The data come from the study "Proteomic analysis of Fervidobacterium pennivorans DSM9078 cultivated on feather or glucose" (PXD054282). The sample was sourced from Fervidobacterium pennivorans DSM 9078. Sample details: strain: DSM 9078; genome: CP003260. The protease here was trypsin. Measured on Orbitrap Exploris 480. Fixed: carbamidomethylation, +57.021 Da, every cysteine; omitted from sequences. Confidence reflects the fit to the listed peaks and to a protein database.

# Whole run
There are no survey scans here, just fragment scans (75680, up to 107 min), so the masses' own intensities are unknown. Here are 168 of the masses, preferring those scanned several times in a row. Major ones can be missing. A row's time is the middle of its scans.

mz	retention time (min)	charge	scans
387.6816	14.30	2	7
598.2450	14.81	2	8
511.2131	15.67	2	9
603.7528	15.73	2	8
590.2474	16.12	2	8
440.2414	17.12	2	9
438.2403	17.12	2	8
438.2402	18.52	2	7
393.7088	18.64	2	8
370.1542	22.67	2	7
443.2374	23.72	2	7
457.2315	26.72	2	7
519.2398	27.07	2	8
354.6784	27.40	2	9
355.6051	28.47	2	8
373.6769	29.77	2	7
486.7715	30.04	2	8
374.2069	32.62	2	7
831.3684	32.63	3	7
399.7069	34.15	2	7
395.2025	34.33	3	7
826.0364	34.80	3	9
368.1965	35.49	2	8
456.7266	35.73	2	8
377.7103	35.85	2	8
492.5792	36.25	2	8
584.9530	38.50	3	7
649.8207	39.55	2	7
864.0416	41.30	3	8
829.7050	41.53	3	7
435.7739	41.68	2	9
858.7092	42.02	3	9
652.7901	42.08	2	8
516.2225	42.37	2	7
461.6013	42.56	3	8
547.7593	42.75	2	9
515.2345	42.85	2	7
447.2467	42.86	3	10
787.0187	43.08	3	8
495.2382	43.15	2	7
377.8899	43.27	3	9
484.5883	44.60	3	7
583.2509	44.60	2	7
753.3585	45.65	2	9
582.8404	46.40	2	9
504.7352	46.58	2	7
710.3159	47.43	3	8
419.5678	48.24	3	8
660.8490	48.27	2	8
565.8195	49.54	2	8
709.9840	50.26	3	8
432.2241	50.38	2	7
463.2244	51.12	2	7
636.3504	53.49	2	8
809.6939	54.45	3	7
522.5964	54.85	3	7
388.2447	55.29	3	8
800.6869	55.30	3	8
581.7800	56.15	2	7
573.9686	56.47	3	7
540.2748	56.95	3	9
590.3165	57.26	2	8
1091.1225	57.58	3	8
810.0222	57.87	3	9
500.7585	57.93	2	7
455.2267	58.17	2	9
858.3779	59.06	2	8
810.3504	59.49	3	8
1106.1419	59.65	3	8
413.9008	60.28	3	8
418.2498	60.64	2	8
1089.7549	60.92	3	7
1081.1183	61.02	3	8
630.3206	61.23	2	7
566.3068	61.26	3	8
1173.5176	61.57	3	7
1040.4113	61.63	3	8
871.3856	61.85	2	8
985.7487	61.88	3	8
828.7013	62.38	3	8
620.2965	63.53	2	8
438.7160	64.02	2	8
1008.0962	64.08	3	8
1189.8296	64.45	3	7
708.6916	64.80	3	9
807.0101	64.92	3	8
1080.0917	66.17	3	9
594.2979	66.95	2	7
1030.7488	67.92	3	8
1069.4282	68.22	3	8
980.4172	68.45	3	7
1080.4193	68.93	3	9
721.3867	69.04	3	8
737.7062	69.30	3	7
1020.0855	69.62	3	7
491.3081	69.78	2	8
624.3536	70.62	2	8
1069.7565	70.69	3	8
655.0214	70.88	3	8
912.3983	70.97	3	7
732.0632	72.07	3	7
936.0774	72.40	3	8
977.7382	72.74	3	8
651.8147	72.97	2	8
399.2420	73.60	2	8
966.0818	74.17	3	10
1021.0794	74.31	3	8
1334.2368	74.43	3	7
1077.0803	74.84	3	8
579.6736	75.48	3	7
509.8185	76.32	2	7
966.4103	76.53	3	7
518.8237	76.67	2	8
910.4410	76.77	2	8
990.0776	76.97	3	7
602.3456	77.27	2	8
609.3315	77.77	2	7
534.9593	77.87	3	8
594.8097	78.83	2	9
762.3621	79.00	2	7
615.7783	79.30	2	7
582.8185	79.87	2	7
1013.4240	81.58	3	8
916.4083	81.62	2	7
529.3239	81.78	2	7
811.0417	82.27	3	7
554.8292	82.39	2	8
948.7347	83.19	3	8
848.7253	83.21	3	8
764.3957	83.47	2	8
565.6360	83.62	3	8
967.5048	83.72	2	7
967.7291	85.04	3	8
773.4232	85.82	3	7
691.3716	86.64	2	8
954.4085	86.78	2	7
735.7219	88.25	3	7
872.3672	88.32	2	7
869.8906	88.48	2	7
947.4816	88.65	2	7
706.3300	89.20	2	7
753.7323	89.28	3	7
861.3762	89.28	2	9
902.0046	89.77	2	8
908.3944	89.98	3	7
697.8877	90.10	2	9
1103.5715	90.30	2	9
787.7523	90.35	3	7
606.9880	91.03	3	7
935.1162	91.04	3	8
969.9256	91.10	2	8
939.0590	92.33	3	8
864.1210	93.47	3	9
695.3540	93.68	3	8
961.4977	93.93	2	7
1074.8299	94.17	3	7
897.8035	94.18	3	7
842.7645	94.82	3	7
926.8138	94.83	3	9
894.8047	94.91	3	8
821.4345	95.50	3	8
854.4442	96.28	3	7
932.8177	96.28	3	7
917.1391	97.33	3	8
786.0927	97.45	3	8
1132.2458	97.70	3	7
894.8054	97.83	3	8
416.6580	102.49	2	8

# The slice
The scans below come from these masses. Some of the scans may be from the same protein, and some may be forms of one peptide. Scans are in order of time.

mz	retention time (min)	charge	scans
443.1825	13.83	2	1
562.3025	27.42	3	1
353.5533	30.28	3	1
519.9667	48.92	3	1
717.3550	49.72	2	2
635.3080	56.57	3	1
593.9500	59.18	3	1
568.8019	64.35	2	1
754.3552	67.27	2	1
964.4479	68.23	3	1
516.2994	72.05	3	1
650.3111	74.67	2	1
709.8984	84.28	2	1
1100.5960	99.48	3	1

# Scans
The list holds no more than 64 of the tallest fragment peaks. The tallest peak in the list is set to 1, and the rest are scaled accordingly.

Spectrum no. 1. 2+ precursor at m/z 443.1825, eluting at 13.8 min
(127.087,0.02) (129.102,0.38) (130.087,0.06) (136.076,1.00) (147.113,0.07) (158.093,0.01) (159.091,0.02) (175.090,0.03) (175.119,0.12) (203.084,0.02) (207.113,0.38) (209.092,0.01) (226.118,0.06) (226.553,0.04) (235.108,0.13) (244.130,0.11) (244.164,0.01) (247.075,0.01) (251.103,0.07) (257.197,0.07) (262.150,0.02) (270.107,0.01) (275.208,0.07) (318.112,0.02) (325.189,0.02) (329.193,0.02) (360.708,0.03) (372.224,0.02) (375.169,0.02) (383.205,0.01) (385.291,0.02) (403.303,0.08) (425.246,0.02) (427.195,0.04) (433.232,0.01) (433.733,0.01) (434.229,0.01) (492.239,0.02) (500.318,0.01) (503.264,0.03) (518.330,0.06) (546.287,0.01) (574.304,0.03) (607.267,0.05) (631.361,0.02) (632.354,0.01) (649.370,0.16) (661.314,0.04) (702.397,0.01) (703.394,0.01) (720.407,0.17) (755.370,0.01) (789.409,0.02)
Sequences that fit:
#1 DYDTESR - very likely, 90%
Peak identities: 175.12 y1, 262.15 y2, 492.24 y4, 607.27 y5, 158.09 y1-NH3, 251.10 a2, 136.08 immonium Y

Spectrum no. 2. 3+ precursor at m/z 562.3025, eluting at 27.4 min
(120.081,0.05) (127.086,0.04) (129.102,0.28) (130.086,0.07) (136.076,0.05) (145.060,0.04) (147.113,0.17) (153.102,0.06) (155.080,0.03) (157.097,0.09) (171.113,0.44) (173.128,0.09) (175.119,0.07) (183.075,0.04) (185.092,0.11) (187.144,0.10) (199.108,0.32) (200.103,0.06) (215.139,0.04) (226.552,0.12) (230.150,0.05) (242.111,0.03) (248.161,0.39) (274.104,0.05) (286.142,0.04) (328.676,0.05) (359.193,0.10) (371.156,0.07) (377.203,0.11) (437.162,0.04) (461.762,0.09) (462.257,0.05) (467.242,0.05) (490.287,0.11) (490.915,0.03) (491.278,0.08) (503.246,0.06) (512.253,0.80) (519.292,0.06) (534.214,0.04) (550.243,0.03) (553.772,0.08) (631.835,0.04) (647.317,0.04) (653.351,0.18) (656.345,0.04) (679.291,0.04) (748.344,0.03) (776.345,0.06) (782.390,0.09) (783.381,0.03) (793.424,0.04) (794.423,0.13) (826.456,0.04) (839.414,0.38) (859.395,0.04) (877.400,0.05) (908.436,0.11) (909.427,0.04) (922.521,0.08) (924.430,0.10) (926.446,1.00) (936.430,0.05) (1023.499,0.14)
Sequences that fit:
#1 TLAHELGHGLHGSLSR - toss-up, 55%
Peak identities: 175.12 y1, 519.29 y5, 656.35 y6, 328.68 y6 2+, 826.46 y8, 631.84 y12 2+, 467.24 y13 3+, 215.14 b2, 187.14 a2

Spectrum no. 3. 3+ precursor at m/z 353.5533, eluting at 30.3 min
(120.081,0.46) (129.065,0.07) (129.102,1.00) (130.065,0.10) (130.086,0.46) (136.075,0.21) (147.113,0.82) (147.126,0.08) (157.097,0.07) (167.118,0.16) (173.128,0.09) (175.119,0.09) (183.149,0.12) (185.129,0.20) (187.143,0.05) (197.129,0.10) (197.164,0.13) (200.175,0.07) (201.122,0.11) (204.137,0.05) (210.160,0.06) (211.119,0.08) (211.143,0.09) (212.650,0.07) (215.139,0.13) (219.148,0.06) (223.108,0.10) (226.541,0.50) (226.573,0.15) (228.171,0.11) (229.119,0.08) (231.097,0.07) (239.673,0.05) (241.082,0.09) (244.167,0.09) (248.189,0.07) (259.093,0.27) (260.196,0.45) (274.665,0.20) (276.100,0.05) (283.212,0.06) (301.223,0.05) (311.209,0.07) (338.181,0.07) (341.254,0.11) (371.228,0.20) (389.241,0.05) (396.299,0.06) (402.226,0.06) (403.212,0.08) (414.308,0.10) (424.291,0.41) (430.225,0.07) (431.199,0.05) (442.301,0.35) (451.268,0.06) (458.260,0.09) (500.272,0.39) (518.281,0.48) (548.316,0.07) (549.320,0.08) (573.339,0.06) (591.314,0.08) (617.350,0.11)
Sequences that fit:
#1 KVLTVEEIK - near certain, 99%
Peak identities: 147.11 y1, 260.20 y2, 389.24 y3, 518.28 y4, 617.35 y5, 228.17 b2, 341.25 b3, 442.30 b4, 129.10 y1-H2O, 130.09 y1-NH3, 371.23 y3-H2O, 500.27 y4-H2O, 210.16 b2-H2O, 211.14 b2-NH3, 424.29 b4-H2O, 212.65 b4-H2O 2+, 200.18 a2, 414.31 a4, 173.13 int. TV-CO, 187.14 int. LT-CO, 197.13 int. LT-H2O, 201.12 int. TV, 215.14 int. LT, 229.12 int. VE, 231.10 int. EE-CO, 241.08 int. EE-H2O, 259.09 int. EE

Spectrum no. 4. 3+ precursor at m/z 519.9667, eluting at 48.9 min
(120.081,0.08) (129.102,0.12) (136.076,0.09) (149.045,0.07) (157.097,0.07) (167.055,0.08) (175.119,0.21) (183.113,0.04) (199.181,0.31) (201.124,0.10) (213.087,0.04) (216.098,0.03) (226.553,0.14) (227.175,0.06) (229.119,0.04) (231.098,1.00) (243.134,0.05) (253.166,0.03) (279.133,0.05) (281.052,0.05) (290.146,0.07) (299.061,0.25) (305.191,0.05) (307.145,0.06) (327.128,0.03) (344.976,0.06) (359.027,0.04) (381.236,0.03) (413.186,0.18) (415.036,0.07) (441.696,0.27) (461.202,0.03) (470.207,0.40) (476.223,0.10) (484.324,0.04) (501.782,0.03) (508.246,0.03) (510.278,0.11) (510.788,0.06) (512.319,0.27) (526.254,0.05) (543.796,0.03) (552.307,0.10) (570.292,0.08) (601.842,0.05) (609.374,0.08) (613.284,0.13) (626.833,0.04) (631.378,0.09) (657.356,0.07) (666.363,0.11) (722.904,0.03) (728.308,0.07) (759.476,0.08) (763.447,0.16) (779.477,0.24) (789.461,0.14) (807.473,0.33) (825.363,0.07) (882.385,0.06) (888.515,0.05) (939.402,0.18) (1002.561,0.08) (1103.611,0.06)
Sequences that fit:
#1 LIEVTNEKTEILR - near certain, 99%
Peak identities: 175.12 y1, 631.38 y5, 759.48 y6, 888.52 y7, 1002.56 y8, 501.78 y8 2+, 1103.61 y9, 552.31 y9 2+, 601.84 y10 2+, 666.36 y11 2+, 722.90 y12 2+, 227.18 b2, 512.32 y4-H2O, 543.80 y9-NH3 2+, 657.36 y11-H2O 2+, 199.18 a2

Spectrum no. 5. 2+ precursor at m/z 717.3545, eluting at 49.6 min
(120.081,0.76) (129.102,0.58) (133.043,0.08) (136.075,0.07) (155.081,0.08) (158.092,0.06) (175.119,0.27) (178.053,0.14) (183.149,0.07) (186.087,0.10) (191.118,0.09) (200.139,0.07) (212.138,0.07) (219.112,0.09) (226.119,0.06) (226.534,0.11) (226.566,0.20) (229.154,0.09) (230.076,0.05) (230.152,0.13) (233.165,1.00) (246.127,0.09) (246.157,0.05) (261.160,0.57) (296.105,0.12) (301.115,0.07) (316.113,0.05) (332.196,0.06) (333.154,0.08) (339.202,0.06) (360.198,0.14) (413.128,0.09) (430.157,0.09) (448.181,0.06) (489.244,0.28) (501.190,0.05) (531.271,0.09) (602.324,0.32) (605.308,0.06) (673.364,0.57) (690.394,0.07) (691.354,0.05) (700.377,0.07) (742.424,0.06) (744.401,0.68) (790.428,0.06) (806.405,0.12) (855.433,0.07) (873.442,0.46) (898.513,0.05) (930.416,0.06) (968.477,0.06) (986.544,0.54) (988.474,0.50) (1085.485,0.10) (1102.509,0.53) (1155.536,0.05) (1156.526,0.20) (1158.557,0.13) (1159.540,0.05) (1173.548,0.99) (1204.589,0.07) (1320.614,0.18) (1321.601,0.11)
Sequences that fit:
#1 IFANDEAAIENAR - near certain, 99%
Peak identities: 175.12 y1, 246.16 y2, 360.20 y3, 489.24 y4, 602.32 y5, 673.36 y6, 744.40 y7, 873.44 y8, 988.47 y9, 1102.51 y10, 1173.55 y11, 1320.61 y12, 261.16 b2, 332.20 b3, 158.09 y1-NH3, 855.43 y8-H2O, 1085.49 y10-NH3, 1155.54 y11-H2O, 1156.53 y11-NH3, 233.17 a2, 186.09 int. AN, 191.12 int. FA-CO, 219.11 int. FA, 230.08 int. ND, 301.12 int. AND, 316.11 int. DEA, 333.15 int. FAN, 430.16 int. ANDE, 448.18 int. FAND, 120.08 immonium F

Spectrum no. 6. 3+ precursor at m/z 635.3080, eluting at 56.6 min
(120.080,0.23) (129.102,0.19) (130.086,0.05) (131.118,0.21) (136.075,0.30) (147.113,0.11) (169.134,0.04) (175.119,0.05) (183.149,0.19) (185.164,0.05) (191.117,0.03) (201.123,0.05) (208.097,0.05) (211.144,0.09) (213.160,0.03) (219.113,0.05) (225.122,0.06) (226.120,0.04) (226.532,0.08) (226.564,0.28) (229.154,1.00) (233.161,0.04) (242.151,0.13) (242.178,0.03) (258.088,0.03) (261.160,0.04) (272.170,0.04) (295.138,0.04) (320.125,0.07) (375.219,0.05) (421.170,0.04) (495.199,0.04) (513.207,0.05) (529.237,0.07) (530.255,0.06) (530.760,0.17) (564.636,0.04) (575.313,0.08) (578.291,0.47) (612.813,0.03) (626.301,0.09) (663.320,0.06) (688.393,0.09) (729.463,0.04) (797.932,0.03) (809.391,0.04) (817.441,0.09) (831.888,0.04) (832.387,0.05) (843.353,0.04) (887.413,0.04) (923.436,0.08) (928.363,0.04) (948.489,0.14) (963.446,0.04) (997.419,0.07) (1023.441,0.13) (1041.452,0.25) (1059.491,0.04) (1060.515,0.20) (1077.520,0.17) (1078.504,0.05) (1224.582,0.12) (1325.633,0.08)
Sequences that fit:
#1 LQSSYTFEMELNGEKK - near certain, 99%
Peak identities: 147.11 y1, 575.31 y5, 688.39 y6, 817.44 y7, 948.49 y8, 1077.52 y9, 1224.58 y10, 1325.63 y11, 663.32 y11 2+, 831.89 y14 2+, 242.15 b2, 129.10 y1-H2O, 130.09 y1-NH3, 1060.52 y9-NH3, 530.26 y9-H2O 2+, 530.76 y9-NH3 2+, 887.41 y15-NH3 2+, 225.12 b2-NH3, 809.39 b7-H2O, 120.08 immonium F, 136.08 immonium Y, 832.39 y14 2+ iso1

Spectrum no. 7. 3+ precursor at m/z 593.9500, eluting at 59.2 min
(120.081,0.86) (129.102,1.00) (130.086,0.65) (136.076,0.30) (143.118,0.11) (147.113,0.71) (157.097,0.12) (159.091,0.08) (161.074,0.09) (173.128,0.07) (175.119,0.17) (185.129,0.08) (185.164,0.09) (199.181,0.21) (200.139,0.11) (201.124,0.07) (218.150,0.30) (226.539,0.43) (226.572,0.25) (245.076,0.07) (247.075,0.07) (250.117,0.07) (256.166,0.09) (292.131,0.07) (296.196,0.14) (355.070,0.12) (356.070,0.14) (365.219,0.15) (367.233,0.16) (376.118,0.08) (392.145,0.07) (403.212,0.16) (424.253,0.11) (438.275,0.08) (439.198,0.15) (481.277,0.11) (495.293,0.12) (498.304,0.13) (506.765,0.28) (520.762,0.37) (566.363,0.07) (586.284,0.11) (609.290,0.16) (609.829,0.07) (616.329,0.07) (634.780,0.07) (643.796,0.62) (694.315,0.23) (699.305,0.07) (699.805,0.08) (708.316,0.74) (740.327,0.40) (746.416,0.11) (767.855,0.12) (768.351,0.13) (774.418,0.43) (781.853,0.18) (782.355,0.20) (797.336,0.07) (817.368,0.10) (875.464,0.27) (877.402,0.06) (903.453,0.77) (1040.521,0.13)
Sequences that fit:
#1 LIRDFEEHMDEFAK - near certain, 99%
Peak identities: 147.11 y1, 218.15 y2, 365.22 y3, 609.29 y5, 740.33 y6, 439.20 y7 2+, 498.30 b4, 774.42 b6, 903.45 b7, 1040.52 b8, 520.76 b8 2+, 586.28 b9 2+, 643.80 b10 2+, 708.32 b11 2+, 781.85 b12 2+, 817.37 b13 2+, 129.10 y1-H2O, 130.09 y1-NH3, 200.14 y2-H2O, 201.12 y2-NH3, 481.28 b4-NH3, 699.31 b11-H2O 2+, 699.81 b11-NH3 2+, 199.18 a2, 746.42 a6, 875.46 a7, 245.08 int. DE, 247.08 int. MD, 376.12 int. MDE, 392.15 int. DFE, 120.08 immonium F, 782.36 b12 2+ iso1

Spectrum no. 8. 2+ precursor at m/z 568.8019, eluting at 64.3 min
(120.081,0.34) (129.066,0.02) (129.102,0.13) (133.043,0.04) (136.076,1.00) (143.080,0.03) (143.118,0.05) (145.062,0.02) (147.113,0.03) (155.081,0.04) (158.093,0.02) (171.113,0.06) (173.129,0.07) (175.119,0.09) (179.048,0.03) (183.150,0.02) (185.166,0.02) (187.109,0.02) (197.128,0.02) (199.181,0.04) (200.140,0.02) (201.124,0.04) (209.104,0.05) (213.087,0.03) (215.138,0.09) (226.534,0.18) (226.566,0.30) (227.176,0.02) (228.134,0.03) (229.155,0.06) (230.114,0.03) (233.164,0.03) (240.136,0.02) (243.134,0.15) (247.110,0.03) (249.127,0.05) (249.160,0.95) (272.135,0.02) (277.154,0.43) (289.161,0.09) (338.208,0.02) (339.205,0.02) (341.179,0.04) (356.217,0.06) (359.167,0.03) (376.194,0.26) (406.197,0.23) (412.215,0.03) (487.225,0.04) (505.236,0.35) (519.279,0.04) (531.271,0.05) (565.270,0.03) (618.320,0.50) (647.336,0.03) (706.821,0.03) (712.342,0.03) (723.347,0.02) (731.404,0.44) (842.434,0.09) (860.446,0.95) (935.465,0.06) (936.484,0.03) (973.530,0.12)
Sequences that fit:
#1 YLELLESGGR - near certain, 99%
Peak identities: 175.12 y1, 289.16 y3, 376.19 y4, 505.24 y5, 618.32 y6, 731.40 y7, 860.45 y8, 973.53 y9, 277.15 b2, 406.20 b3, 519.28 b4, 158.09 y1-NH3, 272.14 y3-NH3, 359.17 y4-NH3, 487.23 y5-H2O, 842.43 y8-H2O, 249.16 a2, 145.06 int. SG, 199.18 int. LL-CO, 215.14 int. LE-CO, 227.18 int. LL, 243.13 int. LE, 338.21 int. LEL-H2O, 356.22 int. LEL, 136.08 immonium Y

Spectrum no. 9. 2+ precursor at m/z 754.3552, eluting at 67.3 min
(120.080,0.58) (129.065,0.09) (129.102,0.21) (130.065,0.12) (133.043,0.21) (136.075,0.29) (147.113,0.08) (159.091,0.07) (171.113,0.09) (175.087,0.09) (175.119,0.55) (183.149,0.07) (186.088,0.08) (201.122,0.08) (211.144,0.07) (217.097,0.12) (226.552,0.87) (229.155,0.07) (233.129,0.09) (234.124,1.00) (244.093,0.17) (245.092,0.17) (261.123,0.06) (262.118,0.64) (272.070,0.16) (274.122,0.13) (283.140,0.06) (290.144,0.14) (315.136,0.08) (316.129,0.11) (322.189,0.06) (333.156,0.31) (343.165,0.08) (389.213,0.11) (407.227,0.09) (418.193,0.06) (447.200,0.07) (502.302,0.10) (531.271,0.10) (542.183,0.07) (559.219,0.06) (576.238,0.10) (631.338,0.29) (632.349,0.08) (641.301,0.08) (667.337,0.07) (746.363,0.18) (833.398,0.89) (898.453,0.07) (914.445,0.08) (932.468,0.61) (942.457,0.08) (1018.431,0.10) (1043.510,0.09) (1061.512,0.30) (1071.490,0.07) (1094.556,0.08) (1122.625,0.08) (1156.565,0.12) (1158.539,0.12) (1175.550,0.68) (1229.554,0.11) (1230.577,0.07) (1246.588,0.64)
Sequences that fit:
#1 NFANEVSDEIVDR - near certain, 99%
Peak identities: 175.12 y1, 290.14 y2, 389.21 y3, 502.30 y4, 631.34 y5, 746.36 y6, 833.40 y7, 932.47 y8, 1061.51 y9, 1175.55 y10, 1246.59 y11, 262.12 b2, 333.16 b3, 447.20 b4, 576.24 b5, 914.45 y8-H2O, 1043.51 y9-H2O, 1158.54 y10-NH3, 1229.55 y11-NH3, 245.09 b2-NH3, 316.13 b3-NH3, 559.22 b5-NH3, 234.12 a2, 186.09 int. AN, 244.09 int. NE, 120.08 immonium F

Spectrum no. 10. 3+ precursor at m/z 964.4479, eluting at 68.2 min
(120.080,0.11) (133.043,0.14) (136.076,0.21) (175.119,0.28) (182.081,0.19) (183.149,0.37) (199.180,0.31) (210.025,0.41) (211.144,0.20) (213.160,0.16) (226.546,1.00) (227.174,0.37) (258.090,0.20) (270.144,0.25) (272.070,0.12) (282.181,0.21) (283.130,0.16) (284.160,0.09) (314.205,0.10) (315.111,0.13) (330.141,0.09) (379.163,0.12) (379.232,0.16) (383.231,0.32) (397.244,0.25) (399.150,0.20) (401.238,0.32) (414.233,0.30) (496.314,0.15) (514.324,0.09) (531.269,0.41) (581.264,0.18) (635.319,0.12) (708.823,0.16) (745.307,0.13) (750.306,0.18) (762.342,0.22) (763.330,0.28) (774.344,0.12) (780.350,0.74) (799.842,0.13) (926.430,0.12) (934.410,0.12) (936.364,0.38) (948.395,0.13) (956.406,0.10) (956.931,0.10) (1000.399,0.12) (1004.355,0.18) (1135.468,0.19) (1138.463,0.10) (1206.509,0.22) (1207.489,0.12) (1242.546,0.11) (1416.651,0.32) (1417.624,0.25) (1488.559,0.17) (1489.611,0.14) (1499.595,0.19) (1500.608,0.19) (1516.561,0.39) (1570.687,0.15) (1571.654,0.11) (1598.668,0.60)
Sequences that fit: no reliable match

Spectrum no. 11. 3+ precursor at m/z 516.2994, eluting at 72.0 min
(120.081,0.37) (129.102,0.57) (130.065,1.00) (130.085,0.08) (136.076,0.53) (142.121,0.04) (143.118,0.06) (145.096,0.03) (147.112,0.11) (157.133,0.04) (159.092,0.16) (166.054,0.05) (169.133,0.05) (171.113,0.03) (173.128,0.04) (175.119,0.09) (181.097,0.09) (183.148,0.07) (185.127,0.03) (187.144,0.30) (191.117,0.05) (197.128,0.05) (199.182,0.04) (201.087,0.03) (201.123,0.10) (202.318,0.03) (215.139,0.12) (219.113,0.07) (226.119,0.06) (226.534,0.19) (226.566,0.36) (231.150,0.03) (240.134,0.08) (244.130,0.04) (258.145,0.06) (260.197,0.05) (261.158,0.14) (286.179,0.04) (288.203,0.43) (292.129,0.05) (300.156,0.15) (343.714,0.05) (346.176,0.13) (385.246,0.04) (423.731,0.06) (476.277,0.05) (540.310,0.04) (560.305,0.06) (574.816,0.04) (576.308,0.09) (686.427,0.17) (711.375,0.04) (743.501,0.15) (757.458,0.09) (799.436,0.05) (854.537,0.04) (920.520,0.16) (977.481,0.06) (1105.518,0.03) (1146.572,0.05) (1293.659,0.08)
Sequences that fit:
#1 LTLADIYAPISNKK - very likely, 95%
Peak identities: 147.11 y1, 476.28 y4, 686.43 y6, 343.71 y6 2+, 757.46 y7, 920.52 y8, 574.82 y10 2+, 215.14 b2, 129.10 y1-H2O, 130.09 y1-NH3, 286.18 y5-H2O 2+, 197.13 b2-H2O, 187.14 a2, 300.16 int. LAD, 136.08 immonium Y

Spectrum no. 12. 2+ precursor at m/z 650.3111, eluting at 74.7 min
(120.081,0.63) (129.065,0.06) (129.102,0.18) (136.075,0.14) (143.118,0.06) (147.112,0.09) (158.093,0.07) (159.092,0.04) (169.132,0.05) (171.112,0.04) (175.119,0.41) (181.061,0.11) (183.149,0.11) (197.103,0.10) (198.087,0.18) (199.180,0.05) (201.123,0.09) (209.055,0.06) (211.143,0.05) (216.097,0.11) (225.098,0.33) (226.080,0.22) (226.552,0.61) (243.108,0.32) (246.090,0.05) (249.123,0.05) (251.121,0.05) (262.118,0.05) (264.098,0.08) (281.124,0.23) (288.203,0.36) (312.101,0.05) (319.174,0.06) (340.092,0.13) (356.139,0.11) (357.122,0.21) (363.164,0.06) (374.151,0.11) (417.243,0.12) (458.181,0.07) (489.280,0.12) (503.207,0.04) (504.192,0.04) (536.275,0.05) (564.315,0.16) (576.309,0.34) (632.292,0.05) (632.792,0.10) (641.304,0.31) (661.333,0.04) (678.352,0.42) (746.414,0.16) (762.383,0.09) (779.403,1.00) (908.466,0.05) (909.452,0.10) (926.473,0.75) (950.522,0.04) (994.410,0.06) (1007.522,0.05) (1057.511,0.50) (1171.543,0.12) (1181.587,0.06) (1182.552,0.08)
Sequences that fit:
#1 QNMFTNFEIR - near certain, 99%
Peak identities: 175.12 y1, 288.20 y2, 417.24 y3, 564.32 y4, 678.35 y5, 779.40 y6, 926.47 y7, 1057.51 y8, 1171.54 y9, 243.11 b2, 374.15 b3, 158.09 y1-NH3, 661.33 y5-NH3, 762.38 y6-NH3, 908.47 y7-H2O, 909.45 y7-NH3, 225.10 b2-H2O, 226.08 b2-NH3, 356.14 b3-H2O, 357.12 b3-NH3, 503.21 b4-H2O, 504.19 b4-NH3, 994.41 b8-H2O, 641.30 parent-H2O 2+, 198.09 int. TN-H2O, 216.10 int. TN, 246.09 int. NM, 249.12 int. FT, 262.12 int. NF, 363.16 int. FTN, 120.08 immonium F

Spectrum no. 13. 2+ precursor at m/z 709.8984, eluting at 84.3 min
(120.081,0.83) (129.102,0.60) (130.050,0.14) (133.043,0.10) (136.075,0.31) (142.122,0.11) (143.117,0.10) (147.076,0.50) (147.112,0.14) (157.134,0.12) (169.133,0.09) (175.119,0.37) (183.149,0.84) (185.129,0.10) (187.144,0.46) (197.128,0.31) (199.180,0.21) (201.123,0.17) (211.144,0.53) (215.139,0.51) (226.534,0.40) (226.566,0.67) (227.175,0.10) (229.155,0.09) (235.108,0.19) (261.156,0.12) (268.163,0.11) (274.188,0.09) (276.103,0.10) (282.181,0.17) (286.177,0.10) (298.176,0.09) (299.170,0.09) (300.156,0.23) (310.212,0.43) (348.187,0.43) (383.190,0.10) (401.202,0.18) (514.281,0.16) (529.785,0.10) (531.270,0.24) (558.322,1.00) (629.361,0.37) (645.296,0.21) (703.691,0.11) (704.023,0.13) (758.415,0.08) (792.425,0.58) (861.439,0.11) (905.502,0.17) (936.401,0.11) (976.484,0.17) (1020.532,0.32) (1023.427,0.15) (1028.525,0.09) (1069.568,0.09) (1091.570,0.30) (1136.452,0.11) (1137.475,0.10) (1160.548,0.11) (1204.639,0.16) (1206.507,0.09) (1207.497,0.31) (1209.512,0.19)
Against scan 11, this peptide measures about 128.09 Da lighter. The peaks in common include scan 11's b2 and y1. Shifted by that mass: that scan's y4 to 348.19 (y3 here), y6 to 558.32 (y5 here), y7 to 629.36 (y6 here), y8 to 792.43 (y7 here).
Sequences that fit:
#1 LTLADIYAPISNK - near certain, 99%
Peak identities: 147.11 y1, 261.16 y2, 348.19 y3, 558.32 y5, 629.36 y6, 792.43 y7, 905.50 y8, 1020.53 y9, 1091.57 y10, 1204.64 y11, 215.14 b2, 514.28 b5, 129.10 y1-H2O, 197.13 b2-H2O, 310.21 b3-H2O, 187.14 a2, 268.16 int. TLA-H2O, 282.18 int. API, 286.18 int. TLA, 298.18 int. PIS, 300.16 int. LAD, 401.20 int. TLAD, 136.08 immonium Y

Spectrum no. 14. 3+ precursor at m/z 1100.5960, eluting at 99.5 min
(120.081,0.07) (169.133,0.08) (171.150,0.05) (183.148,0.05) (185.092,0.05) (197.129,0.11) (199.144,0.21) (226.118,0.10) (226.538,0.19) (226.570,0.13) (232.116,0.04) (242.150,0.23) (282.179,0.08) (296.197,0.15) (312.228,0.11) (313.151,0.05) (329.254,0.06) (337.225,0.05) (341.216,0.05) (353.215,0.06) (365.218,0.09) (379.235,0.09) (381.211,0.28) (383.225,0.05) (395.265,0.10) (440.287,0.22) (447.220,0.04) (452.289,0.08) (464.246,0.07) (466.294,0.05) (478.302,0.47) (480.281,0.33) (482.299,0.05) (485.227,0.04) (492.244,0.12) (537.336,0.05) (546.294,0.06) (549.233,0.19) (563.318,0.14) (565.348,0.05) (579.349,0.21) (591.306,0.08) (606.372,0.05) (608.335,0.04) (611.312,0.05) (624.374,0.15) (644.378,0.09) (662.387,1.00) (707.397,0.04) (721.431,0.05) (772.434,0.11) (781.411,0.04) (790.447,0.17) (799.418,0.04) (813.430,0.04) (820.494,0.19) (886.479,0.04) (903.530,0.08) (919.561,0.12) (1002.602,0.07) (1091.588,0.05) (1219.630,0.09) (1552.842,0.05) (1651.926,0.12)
Sequences that fit: no peptide assigned

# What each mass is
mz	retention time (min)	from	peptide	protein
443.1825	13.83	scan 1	DYDTESR	Oligoendopeptidase F (H9UDJ5)
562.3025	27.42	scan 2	TLAHELGHGLHGSLSR (uncertain)	Oligoendopeptidase F (H9UDJ5), if the peptide is right
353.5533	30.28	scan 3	KVLTVEEIK	Oligoendopeptidase F (H9UDJ5)
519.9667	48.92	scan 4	LIEVTNEKTEILR	Oligoendopeptidase F (H9UDJ5)
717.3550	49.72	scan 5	IFANDEAAIENAR	Oligoendopeptidase F (H9UDJ5)
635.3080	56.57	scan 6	LQSSYTFEMELNGEKK	Oligoendopeptidase F (H9UDJ5)
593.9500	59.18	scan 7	LIRDFEEHMDEFAK	Oligoendopeptidase F (H9UDJ5)
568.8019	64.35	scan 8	YLELLESGGR	Oligoendopeptidase F (H9UDJ5)
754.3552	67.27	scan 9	NFANEVSDEIVDR	Oligoendopeptidase F (H9UDJ5)
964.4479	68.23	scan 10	no label	-
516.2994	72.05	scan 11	LTLADIYAPISNKK	Oligoendopeptidase F (H9UDJ5)
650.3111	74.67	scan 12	QNMFTNFEIR	Oligoendopeptidase F (H9UDJ5)
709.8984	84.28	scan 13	LTLADIYAPISNK	Oligoendopeptidase F (H9UDJ5)
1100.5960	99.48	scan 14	no label	-

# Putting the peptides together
- Scans 1, 3, 4, 5, 6, 7, 8, 9, 11, 12 and 13: 11 peptides of Oligoendopeptidase F (Ferpe_1520, H9UDJ5). These scans cover residues 8-20, 45-58, 160-183, 222-228, 240-265, 279-292, 437-446 and 529-538 of its 578 residues. Scan 2 may belong here too.